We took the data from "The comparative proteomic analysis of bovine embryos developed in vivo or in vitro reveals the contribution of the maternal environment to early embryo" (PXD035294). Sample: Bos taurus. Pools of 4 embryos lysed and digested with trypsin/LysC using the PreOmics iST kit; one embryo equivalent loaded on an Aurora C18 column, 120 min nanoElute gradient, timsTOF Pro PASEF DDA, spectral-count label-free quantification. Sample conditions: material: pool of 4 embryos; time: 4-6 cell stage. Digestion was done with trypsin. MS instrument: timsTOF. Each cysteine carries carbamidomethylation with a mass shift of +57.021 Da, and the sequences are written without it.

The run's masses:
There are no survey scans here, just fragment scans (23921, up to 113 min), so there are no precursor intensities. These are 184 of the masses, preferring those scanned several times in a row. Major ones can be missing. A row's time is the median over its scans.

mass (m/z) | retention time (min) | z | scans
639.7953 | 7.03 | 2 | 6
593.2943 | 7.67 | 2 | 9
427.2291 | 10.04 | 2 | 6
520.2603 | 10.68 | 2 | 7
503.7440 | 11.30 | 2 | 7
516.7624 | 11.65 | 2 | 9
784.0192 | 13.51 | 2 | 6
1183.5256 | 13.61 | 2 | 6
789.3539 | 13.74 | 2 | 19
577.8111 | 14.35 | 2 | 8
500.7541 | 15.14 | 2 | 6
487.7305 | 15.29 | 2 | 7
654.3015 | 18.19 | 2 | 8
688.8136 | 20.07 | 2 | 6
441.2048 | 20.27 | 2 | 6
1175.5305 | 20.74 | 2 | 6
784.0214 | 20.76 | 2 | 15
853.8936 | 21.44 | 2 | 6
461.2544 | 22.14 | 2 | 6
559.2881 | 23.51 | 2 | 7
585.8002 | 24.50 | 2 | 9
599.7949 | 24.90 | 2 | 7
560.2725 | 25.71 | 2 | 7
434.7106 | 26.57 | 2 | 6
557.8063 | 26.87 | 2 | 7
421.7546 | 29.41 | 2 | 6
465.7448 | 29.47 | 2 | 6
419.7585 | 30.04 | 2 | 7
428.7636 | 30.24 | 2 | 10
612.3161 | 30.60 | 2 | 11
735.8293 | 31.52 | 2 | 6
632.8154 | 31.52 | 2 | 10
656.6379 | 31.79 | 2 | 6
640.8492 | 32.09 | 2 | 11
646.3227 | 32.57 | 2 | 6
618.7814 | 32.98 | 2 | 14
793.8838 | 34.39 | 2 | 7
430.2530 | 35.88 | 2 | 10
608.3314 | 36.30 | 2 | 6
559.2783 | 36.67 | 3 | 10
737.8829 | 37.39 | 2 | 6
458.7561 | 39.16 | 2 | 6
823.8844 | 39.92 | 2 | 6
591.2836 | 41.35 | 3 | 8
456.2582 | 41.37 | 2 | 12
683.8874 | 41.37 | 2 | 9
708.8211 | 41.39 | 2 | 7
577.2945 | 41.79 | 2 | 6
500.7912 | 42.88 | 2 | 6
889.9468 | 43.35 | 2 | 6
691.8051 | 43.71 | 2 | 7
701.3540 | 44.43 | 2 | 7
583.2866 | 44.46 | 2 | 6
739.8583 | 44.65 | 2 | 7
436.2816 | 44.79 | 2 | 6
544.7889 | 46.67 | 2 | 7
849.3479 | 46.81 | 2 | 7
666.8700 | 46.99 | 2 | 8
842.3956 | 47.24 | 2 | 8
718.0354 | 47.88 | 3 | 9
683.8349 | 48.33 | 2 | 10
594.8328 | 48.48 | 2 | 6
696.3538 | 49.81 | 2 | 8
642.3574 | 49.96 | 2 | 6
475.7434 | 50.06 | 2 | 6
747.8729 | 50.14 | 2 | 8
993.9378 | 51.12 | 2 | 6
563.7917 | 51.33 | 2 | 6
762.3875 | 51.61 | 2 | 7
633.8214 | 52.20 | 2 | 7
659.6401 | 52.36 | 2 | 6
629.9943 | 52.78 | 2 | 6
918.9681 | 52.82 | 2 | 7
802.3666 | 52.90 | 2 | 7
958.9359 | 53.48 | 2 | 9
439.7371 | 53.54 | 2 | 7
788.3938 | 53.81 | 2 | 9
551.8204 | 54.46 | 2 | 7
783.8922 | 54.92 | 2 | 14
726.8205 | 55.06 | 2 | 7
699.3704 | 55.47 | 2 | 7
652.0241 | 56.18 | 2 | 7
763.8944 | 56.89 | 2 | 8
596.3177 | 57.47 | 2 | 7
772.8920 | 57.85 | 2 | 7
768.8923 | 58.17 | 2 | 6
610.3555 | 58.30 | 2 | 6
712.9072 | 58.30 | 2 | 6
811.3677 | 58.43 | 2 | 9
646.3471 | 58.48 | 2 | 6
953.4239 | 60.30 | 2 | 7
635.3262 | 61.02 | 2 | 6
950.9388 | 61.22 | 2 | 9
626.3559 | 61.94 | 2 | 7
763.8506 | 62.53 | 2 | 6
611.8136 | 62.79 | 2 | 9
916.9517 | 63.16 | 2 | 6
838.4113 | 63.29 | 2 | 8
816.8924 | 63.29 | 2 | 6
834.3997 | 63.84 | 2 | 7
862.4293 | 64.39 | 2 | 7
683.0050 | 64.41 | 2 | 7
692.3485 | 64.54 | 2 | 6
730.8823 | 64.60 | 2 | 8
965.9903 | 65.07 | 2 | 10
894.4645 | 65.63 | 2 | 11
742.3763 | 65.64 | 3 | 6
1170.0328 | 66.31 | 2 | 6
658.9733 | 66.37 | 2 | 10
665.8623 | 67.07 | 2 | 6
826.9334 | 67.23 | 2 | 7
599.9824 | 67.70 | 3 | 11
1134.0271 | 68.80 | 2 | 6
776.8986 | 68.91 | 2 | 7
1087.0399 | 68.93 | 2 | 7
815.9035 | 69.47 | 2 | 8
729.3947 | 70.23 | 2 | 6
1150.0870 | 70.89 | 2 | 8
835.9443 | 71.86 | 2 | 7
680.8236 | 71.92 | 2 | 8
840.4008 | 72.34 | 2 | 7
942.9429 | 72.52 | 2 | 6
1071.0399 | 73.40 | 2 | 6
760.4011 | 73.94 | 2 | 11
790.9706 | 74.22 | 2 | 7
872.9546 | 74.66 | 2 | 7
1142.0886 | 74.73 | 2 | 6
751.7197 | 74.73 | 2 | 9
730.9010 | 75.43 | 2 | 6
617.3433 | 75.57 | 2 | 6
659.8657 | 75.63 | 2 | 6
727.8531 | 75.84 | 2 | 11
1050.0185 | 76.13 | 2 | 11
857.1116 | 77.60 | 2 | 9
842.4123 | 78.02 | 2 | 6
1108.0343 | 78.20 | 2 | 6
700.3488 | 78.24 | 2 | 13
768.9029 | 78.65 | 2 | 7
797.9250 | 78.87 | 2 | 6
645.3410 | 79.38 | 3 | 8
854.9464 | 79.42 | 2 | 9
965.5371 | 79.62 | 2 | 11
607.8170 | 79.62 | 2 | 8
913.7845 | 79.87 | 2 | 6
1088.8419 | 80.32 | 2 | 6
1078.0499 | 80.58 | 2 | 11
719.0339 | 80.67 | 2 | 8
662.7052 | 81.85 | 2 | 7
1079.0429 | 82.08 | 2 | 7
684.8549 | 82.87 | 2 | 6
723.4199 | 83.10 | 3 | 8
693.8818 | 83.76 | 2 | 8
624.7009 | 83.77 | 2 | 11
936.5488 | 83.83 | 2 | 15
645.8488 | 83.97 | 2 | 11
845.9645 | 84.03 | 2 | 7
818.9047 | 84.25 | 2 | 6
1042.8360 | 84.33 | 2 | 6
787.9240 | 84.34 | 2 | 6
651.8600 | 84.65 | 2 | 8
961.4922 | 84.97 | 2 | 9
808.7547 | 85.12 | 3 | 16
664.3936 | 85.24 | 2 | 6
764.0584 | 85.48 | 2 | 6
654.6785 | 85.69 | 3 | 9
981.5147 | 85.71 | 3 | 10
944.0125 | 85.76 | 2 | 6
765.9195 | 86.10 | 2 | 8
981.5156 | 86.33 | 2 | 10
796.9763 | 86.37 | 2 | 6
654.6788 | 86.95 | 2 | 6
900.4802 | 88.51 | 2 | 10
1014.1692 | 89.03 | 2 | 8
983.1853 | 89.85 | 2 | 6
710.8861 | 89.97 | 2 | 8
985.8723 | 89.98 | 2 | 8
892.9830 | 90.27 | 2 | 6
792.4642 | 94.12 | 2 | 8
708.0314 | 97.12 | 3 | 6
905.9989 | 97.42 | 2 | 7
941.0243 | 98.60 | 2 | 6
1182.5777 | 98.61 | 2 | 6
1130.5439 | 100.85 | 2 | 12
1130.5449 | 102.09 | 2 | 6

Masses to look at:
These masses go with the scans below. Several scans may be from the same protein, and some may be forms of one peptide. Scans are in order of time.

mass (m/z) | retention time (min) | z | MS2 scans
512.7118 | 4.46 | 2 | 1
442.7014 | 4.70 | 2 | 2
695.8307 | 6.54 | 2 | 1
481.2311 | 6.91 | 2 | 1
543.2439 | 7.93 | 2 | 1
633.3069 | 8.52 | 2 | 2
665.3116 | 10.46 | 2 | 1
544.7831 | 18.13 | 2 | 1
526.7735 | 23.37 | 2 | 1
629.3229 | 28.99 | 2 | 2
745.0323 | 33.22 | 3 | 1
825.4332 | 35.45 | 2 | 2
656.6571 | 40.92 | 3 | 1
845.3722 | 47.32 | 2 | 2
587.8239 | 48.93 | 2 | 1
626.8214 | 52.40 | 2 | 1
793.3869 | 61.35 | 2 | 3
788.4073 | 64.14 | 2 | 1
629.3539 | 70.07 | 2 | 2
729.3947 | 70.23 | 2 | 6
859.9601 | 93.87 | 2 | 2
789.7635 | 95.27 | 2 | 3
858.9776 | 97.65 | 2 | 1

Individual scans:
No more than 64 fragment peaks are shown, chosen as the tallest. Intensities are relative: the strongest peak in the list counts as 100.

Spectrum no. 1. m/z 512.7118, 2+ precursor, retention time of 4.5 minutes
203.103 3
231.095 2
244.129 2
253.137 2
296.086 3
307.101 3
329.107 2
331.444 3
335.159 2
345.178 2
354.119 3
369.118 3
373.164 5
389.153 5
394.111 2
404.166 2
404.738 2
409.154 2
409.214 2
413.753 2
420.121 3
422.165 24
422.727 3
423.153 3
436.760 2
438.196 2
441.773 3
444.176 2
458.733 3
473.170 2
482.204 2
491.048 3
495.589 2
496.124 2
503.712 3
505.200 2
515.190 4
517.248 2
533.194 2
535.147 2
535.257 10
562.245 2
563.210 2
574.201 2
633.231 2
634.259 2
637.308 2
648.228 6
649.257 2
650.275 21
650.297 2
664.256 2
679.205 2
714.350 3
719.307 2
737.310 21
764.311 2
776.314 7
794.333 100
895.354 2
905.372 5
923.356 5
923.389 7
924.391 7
Labelled peaks:
y3 422.165
y4 535.257
y5 650.275
y6 737.310
y7 794.333
y8 923.389
b2 231.095
y2-18 244.129
y3-18 404.166
y4-18 517.248
y6-18 719.307
y7-18 776.314
y7-17^2 389.153
y8-18 905.372
a2 203.103
prec-18^2 503.712
y8 13C 924.391
Ranked matches:
#1 TEGSDLCDK | 0.99
Protein: Dolichyl-diphosphooligosaccharide--protein glycosyltransferase subunit 1 (RPN1, A0AAA9TFB6)

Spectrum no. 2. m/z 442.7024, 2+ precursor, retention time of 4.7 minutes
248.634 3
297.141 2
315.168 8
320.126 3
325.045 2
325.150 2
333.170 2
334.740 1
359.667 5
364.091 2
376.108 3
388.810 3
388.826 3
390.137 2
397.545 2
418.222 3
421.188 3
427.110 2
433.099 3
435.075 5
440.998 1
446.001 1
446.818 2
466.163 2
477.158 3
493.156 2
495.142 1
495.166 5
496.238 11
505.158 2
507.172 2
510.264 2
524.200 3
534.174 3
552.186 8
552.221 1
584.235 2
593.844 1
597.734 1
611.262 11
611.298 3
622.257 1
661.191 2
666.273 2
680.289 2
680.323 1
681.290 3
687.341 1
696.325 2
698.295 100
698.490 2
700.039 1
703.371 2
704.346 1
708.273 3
Labelled peaks:
y4 496.238
y5 611.262
y6 698.295
b5 552.221
y3-18 315.168
y6-18 680.289
Ranked matches:
#1 SVSDYEGK | 0.99
Protein: Protein disulfide-isomerase (P4HB, P05307)

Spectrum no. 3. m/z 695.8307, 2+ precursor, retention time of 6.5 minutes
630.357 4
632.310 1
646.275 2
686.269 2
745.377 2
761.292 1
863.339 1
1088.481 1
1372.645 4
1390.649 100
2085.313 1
Labelled peaks:
y5 630.357
y6 745.377
b6 646.275
b7 761.292
b10 1088.481
prec 1390.649
Ranked matches:
#1 EGSRTDDEVVQR | 0.90
Protein: Endoplasmin (HSP90B1, Q95M18)

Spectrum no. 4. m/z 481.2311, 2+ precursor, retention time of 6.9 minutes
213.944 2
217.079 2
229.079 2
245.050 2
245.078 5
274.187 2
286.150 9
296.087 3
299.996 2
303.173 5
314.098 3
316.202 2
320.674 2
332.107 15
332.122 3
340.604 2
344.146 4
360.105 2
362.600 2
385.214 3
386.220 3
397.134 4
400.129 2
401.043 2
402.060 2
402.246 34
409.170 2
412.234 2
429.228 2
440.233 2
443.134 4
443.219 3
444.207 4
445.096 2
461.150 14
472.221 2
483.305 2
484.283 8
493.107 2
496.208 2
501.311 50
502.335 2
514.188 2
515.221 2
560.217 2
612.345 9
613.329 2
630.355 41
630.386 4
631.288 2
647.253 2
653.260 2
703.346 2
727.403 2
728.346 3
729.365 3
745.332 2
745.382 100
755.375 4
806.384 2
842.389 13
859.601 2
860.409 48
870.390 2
Relative to scan 3, the neutral mass is about 429.20 Da lighter. Shared peaks include that scan's y5 and y6. Shifted by that mass: scan 3's b6 to 217.079 (b2 here).
Labelled peaks:
y2 303.173
y3 402.246
y4 501.311
y5 630.355
y6 745.382
y7 860.409
b2 217.079
b3 332.107
b4 461.150
b5 560.217
y2-17 286.150
y3-17 385.214
y4-18 483.305
y4-17 484.283
y5-18 612.345
y5-17 613.329
y6-17 728.346
y7-18 842.389
b3-18 314.098
b4-18 443.134
prec-18^2 472.221
DE internal 245.078
DEV internal 344.146
DDE internal 360.105
Ranked matches:
#1 TDDEVVQR | 0.99
Protein: Endoplasmin (HSP90B1, Q95M18)

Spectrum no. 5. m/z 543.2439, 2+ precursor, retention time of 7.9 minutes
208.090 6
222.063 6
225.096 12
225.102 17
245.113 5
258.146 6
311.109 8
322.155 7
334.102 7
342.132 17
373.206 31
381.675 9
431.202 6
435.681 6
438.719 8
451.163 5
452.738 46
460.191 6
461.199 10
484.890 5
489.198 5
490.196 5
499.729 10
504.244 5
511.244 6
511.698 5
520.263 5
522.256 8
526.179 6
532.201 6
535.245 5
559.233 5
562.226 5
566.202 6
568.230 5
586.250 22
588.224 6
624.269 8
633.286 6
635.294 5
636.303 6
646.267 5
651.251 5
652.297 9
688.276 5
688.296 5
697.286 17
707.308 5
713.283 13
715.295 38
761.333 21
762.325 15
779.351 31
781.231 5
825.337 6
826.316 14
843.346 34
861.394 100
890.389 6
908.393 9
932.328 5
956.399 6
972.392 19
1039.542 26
Labelled peaks:
y3 373.206
y5 635.294
y7 861.394
y7^2 431.202
y8^2 499.729
b2 225.096
b6 713.283
y2-18 258.146
PEDF internal 489.198
PEDFP internal 586.250
Ranked matches:
#1 SHPEDFPEK | 0.99
Protein: NADH dehydrogenase [ubiquinone] 1 subunit C2 (NDUFC2, Q02827)

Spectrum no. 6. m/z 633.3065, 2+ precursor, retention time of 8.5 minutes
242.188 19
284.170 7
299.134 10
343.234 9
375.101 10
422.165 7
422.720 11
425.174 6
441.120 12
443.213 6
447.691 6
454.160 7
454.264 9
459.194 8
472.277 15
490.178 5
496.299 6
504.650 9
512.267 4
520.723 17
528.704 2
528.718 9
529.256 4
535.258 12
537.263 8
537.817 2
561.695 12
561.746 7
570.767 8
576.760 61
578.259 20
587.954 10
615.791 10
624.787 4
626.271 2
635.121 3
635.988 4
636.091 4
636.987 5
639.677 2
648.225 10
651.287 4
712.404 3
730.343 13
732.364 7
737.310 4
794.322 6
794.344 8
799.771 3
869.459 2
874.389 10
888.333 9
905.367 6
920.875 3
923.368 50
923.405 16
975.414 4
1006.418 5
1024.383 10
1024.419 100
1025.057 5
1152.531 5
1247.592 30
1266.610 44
Relative to scan 1, this peptide measures about 241.19 Da heavier. Shared peaks include that scan's y3, y4, y6, y7 and y8. Moved by the same mass: scan 1's b2 to 472.277 (b4 here).
Labelled peaks:
y3 422.165
y4 535.258
y6 737.310
y7 794.344
y8 923.368
y9 1024.419
y10 1152.531
y10^2 576.760
b2 242.188
b3 343.234
b4 472.277
b8^2 422.720
y8-18 905.367
y9-18 1006.418
b4-18 454.264
b5-17 512.267
prec-17^2 624.787
Ranked matches:
#1 LKTEGSDLCDK | 0.99
Protein: Dolichyl-diphosphooligosaccharide--protein glycosyltransferase subunit 1 (RPN1, A0AAA9TFB6)

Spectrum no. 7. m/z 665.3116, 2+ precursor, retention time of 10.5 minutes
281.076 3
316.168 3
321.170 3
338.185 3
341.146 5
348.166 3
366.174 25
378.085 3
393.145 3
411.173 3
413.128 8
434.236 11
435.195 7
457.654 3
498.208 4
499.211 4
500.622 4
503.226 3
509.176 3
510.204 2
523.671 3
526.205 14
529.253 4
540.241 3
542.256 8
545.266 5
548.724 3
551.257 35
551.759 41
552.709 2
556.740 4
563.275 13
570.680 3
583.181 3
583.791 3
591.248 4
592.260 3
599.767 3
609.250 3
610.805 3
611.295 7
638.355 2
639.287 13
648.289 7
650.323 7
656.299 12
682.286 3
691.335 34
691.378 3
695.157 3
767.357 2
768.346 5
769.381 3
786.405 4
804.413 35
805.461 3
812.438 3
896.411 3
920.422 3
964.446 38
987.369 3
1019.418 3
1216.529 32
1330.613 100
Labelled peaks:
y4 434.236
y5 563.275
y6 691.335
y7 804.413
y8 964.446
y9^2 551.257
y10 1216.529
b3 366.174
b4 526.205
b5 639.287
b6 767.357
y5-18 545.266
y7-18 786.405
y9-18^2 542.256
y10-18^2 599.767
b3-18 348.166
a3 338.185
a4 498.208
a5 611.295
prec-18^2 656.299
y9^2 13C 551.759
Ranked matches:
#1 LDHCLQETSAR | 0.99
Protein: LGP1 homolog (D11LGP1, Q0V7N5)

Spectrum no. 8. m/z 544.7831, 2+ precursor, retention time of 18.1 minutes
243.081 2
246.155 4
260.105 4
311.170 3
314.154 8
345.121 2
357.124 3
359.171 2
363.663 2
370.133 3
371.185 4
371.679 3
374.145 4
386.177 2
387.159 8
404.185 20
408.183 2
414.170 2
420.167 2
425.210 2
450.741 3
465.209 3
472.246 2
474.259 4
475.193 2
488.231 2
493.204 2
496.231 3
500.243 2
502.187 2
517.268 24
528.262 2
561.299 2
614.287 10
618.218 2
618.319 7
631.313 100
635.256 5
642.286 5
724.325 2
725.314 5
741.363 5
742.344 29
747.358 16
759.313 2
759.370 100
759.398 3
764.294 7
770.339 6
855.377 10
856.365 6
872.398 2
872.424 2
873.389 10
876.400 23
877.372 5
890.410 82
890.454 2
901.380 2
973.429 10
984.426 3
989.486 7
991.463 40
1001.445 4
Labelled peaks:
y2 246.155
y4 474.259
y5 561.299
y6 618.319
y7 747.358
y8 876.400
y9 989.486
b5 528.262
Ranked matches:
#1 VLEEGSVEAR | 0.90
Protein: Coiled-coil domain-containing protein 124 (CCDC124, Q2TBV6)
Probable co-eluting peptide: VTMQNLNDR/2 at m/z 545.77, with y3 404.185, y4 517.268, y5 631.313, y6 759.370, y7 890.410, y8 991.463

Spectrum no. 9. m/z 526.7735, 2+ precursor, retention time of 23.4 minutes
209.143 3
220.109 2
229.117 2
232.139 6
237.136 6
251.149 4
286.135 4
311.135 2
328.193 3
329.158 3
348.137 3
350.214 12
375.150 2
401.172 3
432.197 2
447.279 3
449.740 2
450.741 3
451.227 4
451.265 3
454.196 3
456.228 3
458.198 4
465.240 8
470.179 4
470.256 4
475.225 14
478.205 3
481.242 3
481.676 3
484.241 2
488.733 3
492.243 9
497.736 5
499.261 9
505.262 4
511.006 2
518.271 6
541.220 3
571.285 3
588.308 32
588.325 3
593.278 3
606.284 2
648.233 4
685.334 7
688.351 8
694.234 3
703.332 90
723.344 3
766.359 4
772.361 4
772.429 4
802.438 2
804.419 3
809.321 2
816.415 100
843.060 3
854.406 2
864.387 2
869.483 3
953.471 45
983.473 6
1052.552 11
Labelled peaks:
y2 232.139
y5 475.225
y6 588.308
y7 703.332
y8 816.415
y9 953.471
b2 237.136
b3 350.214
b4 465.240
y3-18 329.158
y4-17 401.172
y5-17 458.198
y6-17 571.285
y7-18 685.334
a2 209.143
prec-17^2 518.271
ID internal 229.117
HI internal 251.149
DIG internal 286.135
Ranked matches:
#1 VHIDIGADGR | 0.99
Protein: Heterogeneous nuclear ribonucleoprotein H3 (HNRNPH3, A0A3Q1N8Z4)

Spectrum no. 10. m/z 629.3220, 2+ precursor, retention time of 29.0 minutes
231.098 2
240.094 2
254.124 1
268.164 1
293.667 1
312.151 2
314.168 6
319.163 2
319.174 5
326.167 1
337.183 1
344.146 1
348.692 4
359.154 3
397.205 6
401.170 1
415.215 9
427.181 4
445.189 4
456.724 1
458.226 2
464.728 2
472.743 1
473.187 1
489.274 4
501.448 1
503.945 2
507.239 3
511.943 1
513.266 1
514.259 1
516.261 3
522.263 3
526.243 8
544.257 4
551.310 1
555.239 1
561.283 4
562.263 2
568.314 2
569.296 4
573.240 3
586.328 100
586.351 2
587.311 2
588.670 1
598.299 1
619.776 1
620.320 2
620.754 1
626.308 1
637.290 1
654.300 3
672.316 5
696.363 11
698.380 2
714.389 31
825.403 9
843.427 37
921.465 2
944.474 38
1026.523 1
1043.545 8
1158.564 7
Labelled peaks:
y3 319.174
y5 489.274
y6 586.328
y6^2 293.667
y7 714.389
y8 843.427
y9 944.474
y9^2 472.743
y10 1043.545
y11 1158.564
b3 314.168
b4 415.215
b5 544.257
b6 672.316
y6-18 568.314
y6-17 569.296
y7-18 696.363
y7-18^2 348.692
y8-18 825.403
y10-18^2 513.266
b4-18 397.205
b5-18 526.243
b6-18 654.300
b9-18 921.465
a5 516.261
prec-18^2 620.320
TE internal 231.098
PGL internal 268.164
TEQ internal 359.154
DVTE internal 445.189
VTEQ internal 458.226
Ranked matches:
#1 VDVTEQPGLSGR | 0.99
Protein: Thioredoxin-related transmembrane protein 1 (TMX1, Q0Z7W6)

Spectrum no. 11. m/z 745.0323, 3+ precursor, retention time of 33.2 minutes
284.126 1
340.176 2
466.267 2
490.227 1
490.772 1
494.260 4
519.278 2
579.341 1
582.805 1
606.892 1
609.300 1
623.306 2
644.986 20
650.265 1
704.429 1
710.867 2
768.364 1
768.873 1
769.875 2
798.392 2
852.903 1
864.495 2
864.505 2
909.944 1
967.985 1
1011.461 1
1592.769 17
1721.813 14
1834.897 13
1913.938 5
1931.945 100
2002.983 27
Labelled peaks:
y7 864.505
y10^2 582.805
y12^2 710.867
y14 1592.769
y15 1721.813
y16 1834.897
y17 1931.945
y18 2002.983
y15-17^2 852.903
y17-18 1913.938
b3-18 284.126
b5-18 494.260
b6-18 623.306
Ranked matches:
#1 ETAPLEGDQQQGDERIPPPR | 0.90
Protein: Y-box binding protein 2 (YBX2, A0A3Q1LU70)

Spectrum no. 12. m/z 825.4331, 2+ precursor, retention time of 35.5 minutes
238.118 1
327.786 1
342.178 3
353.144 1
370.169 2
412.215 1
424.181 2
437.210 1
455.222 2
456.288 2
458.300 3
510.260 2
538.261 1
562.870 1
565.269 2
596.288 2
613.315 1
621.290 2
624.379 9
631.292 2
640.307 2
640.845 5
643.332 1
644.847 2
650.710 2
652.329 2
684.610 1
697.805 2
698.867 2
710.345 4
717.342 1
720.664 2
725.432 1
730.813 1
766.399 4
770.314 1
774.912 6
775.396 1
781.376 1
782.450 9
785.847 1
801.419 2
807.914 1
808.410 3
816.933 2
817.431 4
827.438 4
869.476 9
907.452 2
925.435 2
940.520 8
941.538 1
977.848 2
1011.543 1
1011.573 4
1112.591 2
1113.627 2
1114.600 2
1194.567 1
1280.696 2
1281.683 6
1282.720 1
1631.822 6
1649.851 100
Labelled peaks:
y4 456.288
y6 624.379
y7 725.432
y8 782.450
y9 869.476
y10 940.520
y11 1011.573
y12 1112.591
y14 1280.696
y14^2 640.845
y17^2 774.912
b4 370.169
b6 538.261
b8 710.345
b9 781.376
b11 925.435
b14 1194.567
y17-17^2 766.399
b3-18 238.118
b4-17 353.144
b7-18 621.290
a4 342.178
prec-17^2 816.933
prec 1649.851
PATAA internal 412.215
PGNPA internal 437.210
prec-17^2 13C 817.431
Ranked matches:
#1 TPGNPATAASGTPAPLAR | 0.99
Protein: Y-box binding protein 2 (YBX2, A0A3Q1LU70)

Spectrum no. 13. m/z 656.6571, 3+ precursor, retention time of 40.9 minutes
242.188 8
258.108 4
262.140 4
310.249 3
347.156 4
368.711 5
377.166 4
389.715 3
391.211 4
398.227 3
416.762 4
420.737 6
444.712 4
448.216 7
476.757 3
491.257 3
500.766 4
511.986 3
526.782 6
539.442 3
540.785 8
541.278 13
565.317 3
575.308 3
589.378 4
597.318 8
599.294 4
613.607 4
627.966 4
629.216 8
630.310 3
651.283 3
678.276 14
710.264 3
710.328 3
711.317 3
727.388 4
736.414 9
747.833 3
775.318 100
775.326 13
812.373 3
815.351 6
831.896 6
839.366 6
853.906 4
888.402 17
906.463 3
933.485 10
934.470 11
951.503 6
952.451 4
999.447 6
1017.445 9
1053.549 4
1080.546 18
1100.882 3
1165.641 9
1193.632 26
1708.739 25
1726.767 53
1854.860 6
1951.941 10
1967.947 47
Labelled peaks:
y2 262.140
y3 448.216
y5 678.276
y6 775.326
y7 888.402
y7^2 444.712
y8 1017.445
y13^2 815.351
y14 1726.767
y15 1854.860
b2 242.188
b5 589.378
b6 736.414
b6^2 368.711
b8 951.503
b9 1080.546
b9^2 540.785
b10 1193.632
b10^2 597.318
b14^2 853.906
y8-18 999.447
y14-18 1708.739
b8-18 933.485
b8-17 934.470
a10 1165.641
prec 1967.947
QE internal 258.108
PDDWD internal 629.216
PHLM(+15.99)SQ internal 710.328
Ranked matches:
#1 IKPHLM(+15.99)SQELPDDWDK | 0.99
Protein: Protein disulfide-isomerase (P4HB, P05307)

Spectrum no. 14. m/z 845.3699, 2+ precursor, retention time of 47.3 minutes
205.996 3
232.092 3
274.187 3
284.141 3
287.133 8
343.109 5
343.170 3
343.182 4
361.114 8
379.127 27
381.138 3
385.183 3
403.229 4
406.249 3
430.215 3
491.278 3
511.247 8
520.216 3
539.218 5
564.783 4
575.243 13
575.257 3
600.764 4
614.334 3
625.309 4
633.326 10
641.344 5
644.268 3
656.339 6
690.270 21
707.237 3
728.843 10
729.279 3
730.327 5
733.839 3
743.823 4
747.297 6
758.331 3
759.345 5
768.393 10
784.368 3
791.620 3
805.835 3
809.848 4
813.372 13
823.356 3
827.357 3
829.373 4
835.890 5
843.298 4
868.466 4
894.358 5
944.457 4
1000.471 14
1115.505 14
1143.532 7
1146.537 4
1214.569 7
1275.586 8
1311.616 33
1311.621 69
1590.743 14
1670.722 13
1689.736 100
Labelled peaks:
y2 274.187
y3 403.229
y5 633.326
y8 1000.471
y9 1115.505
y10 1214.569
y11 1311.621
b3 232.092
b4 379.127
b6 575.243
b7 690.270
b8 747.297
b9 894.358
b4-18 361.114
b6-64 511.247
b8-18 729.279
prec-64^2 813.372
prec 1689.736
Ranked matches:
#1 SSGM(+15.99)PVDGFYTEEVR | 0.99
Protein: Cancer-related nucleoside-triphosphatase homolog (NTPCR, Q1LZ78)

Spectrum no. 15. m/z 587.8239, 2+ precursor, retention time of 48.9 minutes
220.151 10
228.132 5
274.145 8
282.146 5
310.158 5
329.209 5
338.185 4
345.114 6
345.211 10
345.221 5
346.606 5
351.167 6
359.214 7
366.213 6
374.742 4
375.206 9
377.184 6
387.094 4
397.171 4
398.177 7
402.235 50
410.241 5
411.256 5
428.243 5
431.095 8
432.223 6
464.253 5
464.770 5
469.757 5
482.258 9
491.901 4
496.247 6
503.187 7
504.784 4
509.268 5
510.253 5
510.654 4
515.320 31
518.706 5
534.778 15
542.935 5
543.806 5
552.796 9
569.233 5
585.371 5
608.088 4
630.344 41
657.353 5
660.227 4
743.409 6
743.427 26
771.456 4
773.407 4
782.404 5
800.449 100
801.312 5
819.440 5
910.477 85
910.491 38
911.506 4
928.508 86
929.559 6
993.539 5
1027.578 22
Labelled peaks:
y3 345.211
y4 402.235
y5 515.320
y6 630.344
y7 743.427
y8 800.449
y9 928.508
y10 1027.578
b3 375.206
b4 432.223
y9-18 910.491
VQ internal 228.132
Ranked matches:
#1 FVQGLDIGPTK | 0.99
Protein: Integrin alpha-2 (ITGA2, P53710)

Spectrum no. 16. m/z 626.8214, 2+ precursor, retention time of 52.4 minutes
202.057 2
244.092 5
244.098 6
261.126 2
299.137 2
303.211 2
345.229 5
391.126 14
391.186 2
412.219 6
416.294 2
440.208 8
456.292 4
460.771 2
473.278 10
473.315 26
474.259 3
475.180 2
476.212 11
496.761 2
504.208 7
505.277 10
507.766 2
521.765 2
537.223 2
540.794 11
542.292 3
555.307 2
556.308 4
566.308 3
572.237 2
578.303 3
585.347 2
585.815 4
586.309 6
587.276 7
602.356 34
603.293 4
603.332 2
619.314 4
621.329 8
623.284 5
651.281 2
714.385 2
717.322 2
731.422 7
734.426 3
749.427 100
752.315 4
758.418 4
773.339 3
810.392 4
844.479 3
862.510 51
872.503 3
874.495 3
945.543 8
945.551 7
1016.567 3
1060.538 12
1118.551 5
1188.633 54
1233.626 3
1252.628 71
Labelled peaks:
y2 303.211
y3 416.294
y4 473.315
y5 602.356
y6 749.427
y7 862.510
y8^2 505.277
y9^2 540.794
b3 244.092
b4 391.126
b5 504.208
b6 651.281
y4-17 456.292
y6-18 731.422
y8-64 945.543
y8-64^2 473.278
y8-17^2 496.761
b5-64 440.208
b6-64 587.276
b8-64 773.339
a5 476.212
a6 623.284
prec 1252.628
M(+15.99)L internal 261.126
Ranked matches:
#1 GDAM(+15.99)LFEGLRK | 0.99
Protein: Protein-arginine deiminase (PADI6, A0AAA9TGP5)

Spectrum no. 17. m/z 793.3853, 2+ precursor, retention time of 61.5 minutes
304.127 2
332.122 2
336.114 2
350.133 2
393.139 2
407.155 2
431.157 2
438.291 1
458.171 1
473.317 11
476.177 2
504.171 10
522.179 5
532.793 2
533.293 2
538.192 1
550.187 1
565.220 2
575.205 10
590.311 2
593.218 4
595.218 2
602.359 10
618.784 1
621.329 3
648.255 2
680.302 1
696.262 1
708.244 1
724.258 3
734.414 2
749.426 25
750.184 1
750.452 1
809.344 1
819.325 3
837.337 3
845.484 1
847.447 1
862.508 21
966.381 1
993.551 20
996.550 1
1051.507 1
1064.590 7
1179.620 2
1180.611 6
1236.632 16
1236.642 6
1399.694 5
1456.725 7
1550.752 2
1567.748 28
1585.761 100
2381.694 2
Compared with scan 16, this peptide measures about 333.13 Da heavier. Shared peaks include scan 16's y4, y5, y6 and y7. Shifted by that mass: that scan's b4 to 724.258 (b7 here), b5 to 837.337 (b8 here).
Labelled peaks:
y4 473.317
y5 602.359
y6 749.426
y7 862.508
y8 993.551
y9 1064.590
y9^2 532.793
y10 1179.620
y10^2 590.311
y11 1236.642
y12 1399.694
y13 1456.725
b3 350.133
b4 407.155
b5 522.179
b6 593.218
b7 724.258
b8 837.337
y7-17 845.484
b3-18 332.122
b5-18 504.171
b6-18 575.205
b8-18 819.325
a6 565.220
a7 696.262
a8 809.344
prec 1585.761
GYGD internal 393.139
y9^2 13C 533.293
Ranked matches:
#1 EGYGDAMLFEGLRK | 0.99
Protein: Protein-arginine deiminase (PADI6, A0AAA9TGP5)

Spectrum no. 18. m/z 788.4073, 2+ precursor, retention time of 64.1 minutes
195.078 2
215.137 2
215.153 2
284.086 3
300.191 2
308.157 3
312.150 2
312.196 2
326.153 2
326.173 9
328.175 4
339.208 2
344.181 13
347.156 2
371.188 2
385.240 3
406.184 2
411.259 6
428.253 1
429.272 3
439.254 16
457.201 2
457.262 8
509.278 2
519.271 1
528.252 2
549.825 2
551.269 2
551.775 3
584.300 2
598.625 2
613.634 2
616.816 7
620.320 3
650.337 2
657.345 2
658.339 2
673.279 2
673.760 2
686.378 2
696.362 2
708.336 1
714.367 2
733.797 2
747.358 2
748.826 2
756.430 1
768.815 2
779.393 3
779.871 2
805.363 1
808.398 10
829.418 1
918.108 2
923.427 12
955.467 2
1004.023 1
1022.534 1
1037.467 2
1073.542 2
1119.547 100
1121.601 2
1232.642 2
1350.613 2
Labelled peaks:
y4 406.184
y5 519.271
y6 620.320
y8 808.398
y9 923.427
y11 1119.547
y12 1232.642
y12^2 616.816
b3 344.181
b4 457.262
y11-18^2 551.269
y13-18^2 658.339
b3-18 326.173
b4-18 439.254
a2 215.137
prec-18^2 779.393
TLPV internal 411.259
y11-18^2 13C 551.775
Ranked matches:
#1 ELTLPVDSTTLDGSK | 0.90
Protein: KIAA0319 like (KIAA0319L, A0AAA9SJ57)

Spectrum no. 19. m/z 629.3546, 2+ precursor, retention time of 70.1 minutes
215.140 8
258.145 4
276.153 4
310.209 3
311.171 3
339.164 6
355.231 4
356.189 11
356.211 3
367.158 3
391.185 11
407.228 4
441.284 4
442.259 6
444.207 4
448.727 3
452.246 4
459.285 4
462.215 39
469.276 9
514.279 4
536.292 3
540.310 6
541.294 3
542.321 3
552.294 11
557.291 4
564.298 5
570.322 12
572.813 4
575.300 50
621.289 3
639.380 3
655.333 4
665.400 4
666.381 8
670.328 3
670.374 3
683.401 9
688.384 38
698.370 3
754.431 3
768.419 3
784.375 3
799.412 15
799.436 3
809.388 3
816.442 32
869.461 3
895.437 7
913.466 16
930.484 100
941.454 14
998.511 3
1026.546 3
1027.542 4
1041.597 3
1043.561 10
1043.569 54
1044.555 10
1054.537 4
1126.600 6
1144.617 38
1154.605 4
Labelled peaks:
y2 276.153
y3 391.185
y4 462.215
y5 575.300
y6 688.384
y7 816.442
y8 930.484
y9 1043.569
y10 1144.617
y10^2 572.813
b2 215.140
b4 442.259
b5 570.322
b6 683.401
y2-18 258.145
y4-18 444.207
y5-18 557.291
y6-18 670.374
y7-17 799.412
y8-17 913.466
y9-17 1026.546
y10-18 1126.600
y10-17^2 564.298
b3-18 310.209
b6-18 665.400
b6-17 666.381
QLL internal 355.231
INQ internal 356.189
INQL internal 469.276
Ranked matches:
#1 ITINQLLADEK | 0.99
Protein: Protein-arginine deiminase (PADI6, A0AAA9TGP5)

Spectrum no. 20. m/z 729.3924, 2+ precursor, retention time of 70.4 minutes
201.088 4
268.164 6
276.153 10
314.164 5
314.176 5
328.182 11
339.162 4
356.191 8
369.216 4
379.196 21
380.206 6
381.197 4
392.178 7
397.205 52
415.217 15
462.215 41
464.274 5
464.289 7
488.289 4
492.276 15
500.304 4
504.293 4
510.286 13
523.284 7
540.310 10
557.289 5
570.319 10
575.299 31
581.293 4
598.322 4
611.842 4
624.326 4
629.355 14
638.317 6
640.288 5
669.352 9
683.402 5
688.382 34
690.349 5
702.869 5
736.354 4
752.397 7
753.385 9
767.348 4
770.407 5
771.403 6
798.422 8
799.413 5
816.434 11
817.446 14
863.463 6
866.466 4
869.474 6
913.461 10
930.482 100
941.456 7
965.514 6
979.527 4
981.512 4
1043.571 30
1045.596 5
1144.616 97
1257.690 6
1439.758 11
Against scan 19, the neutral mass is about 200.08 Da heavier. Recurring here: scan 19's y2, y4, y5, y6, y7, y8, y9 and y10. Moved by the same mass: scan 19's b2 to 415.217 (b4 here), b5 to 770.407 (b7 here).
Labelled peaks:
y2 276.153
y4 462.215
y5 575.299
y6 688.382
y7 816.434
y8 930.482
y9 1043.571
y10 1144.616
y11 1257.690
y11^2 629.355
b2 201.088
b3 314.176
b4 415.217
b7 770.407
y5-18 557.289
y7-18 798.422
y7-17 799.413
y8-17 913.461
b4-18 397.205
b5-18 510.286
b6-18 624.326
b7-18 752.397
b7-17 753.385
b8-17 866.466
b9-17 979.527
INQ internal 356.191
Ranked matches:
#1 EAITINQLLADEK | 0.99
Protein: Protein-arginine deiminase (PADI6, A0AAA9TGP5)

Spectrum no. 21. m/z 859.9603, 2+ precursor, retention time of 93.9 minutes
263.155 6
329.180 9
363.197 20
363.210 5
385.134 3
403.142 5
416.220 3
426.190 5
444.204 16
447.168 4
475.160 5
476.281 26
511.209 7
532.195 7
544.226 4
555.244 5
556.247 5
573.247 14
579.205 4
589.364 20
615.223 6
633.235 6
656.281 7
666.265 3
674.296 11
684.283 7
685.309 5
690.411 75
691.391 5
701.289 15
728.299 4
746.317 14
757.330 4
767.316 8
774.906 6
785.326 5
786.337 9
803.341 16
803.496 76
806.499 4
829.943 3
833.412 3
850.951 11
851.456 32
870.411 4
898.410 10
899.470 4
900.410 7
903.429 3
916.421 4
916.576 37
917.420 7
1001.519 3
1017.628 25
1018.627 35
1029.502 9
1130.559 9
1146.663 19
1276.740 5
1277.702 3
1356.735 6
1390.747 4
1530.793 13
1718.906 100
Labelled peaks:
y3 363.197
y4 476.281
y5 589.364
y6 690.411
y7 803.496
y8 916.576
y9 1017.628
y10 1146.663
y12 1390.747
y14^2 774.906
b4 329.180
b5 444.204
b6 573.247
b8 803.341
b9 916.421
b10 1029.502
b11 1130.559
b13 1356.735
y14-18 1530.793
b5-18 426.190
b6-18 555.244
b7-18 684.283
b8-18 785.326
b9-18 898.410
prec-18^2 850.951
prec-17^2 851.456
prec 1718.906
GTDE internal 403.142
Ranked matches:
#1 GLGTDEETILTLLTSR | 0.99
Protein: Annexin A5 (ANXA5, P81287)

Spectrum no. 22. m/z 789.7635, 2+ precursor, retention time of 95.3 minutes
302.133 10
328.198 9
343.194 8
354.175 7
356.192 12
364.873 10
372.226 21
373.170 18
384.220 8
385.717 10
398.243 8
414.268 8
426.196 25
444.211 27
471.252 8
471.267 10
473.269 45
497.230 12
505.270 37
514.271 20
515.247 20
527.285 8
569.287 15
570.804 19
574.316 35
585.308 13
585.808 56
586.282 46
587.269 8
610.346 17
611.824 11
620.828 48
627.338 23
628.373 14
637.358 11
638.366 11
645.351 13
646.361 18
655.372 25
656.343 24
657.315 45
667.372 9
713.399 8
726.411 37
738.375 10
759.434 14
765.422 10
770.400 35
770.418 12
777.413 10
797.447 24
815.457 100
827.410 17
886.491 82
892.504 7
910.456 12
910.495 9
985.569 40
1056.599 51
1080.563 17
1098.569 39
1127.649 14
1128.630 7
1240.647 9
Labelled peaks: no ion series assigned
Ranked matches: no peptide assigned

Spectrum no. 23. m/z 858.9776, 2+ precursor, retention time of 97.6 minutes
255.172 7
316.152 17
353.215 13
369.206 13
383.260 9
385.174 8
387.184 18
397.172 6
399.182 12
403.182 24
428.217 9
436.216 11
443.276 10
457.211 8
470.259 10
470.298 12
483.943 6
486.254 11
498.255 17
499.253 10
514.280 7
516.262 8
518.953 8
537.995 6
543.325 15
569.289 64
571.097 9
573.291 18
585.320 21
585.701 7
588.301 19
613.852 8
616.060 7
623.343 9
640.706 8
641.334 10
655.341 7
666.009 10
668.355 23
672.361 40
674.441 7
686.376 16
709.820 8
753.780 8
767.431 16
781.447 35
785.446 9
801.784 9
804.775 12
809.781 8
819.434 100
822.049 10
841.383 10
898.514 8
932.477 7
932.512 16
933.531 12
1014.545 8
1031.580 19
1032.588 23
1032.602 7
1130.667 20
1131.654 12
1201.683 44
Labelled peaks:
y5 543.325
y6 672.361
y7 819.434
y8 932.512
y9 1031.580
y10 1130.667
y11 1201.683
b4 403.182
b5 516.262
b7 686.376
b8 785.446
b9 898.514
y6-17 655.341
y9-17 1014.545
b4-18 385.174
b5-18 498.255
b6-18 569.289
b7-18 668.355
b8-18 767.431
SDLA internal 387.184
y9 13C 1032.588
Ranked matches:
#1 TVSDLAVVLFET(-18.01)ATLR | 0.45
#2 TVSDLAVVLFETAT(-18.01)LR | 0.45
Same sequence; the site is what is uncertain.
Protein: Endoplasmin (HSP90B1, Q95M18)

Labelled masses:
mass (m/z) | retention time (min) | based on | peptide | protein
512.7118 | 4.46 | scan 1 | TEGSDLCDK | RPN1
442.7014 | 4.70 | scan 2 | SVSDYEGK | P4HB
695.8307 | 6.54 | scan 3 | EGSRTDDEVVQR | HSP90B1
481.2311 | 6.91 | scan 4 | TDDEVVQR | HSP90B1
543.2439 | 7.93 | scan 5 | SHPEDFPEK | NDUFC2
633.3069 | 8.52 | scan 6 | LKTEGSDLCDK | RPN1
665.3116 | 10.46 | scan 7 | LDHCLQETSAR | D11LGP1
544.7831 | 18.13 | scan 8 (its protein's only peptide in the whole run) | VLEEGSVEAR | CCDC124 (rests on one peptide)
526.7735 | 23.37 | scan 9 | VHIDIGADGR | HNRNPH3
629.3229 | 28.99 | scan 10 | VDVTEQPGLSGR | TMX1
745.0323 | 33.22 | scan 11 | ETAPLEGDQQQGDERIPPPR | YBX2
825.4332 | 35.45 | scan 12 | TPGNPATAASGTPAPLAR | YBX2
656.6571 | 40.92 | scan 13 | IKPHLM(+15.99)SQELPDDWDK | P4HB
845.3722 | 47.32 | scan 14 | SSGM(+15.99)PVDGFYTEEVR | NTPCR
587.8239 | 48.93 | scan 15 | FVQGLDIGPTK | ITGA2
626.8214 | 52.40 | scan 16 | GDAM(+15.99)LFEGLRK | PADI6
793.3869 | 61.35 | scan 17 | EGYGDAMLFEGLRK | PADI6
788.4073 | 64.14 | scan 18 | ELTLPVDSTTLDGSK | KIAA0319 like (A0AAA9SJ57)
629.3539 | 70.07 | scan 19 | ITINQLLADEK | PADI6
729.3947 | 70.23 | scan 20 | EAITINQLLADEK | PADI6
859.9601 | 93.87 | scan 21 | GLGTDEETILTLLTSR | ANXA5
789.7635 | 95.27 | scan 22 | unassigned | -
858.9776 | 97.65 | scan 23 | TVSDLAVVLFET(-18.01)ATLR (site uncertain) | HSP90B1

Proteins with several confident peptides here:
- Scans 1 and 6: 2 peptides of Dolichyl-diphosphooligosaccharide--protein glycosyltransferase subunit 1 (RPN1, A0AAA9TFB6). These scans cover residues 632-642 of its 702 residues.
- Scans 2 and 13: 2 peptides of Protein disulfide-isomerase (P4HB, P05307). These scans cover residues 266-273 and 353-368 of its 510 residues.
- Scans 3, 4 and 23: 3 peptides of Endoplasmin (HSP90B1, Q95M18). These scans cover residues 40-51 and 709-724 of its 804 residues.
- Scans 11 and 12: 2 peptides of Y-box binding protein 2 (YBX2, A0A3Q1LU70). These scans cover residues 67-84 and 259-278 of its 367 residues.
- Scans 16, 17, 19 and 20: 4 peptides of Protein-arginine deiminase (PADI6, A0AAA9TGP5). These scans cover residues 514-527 and 536-548 of its 688 residues.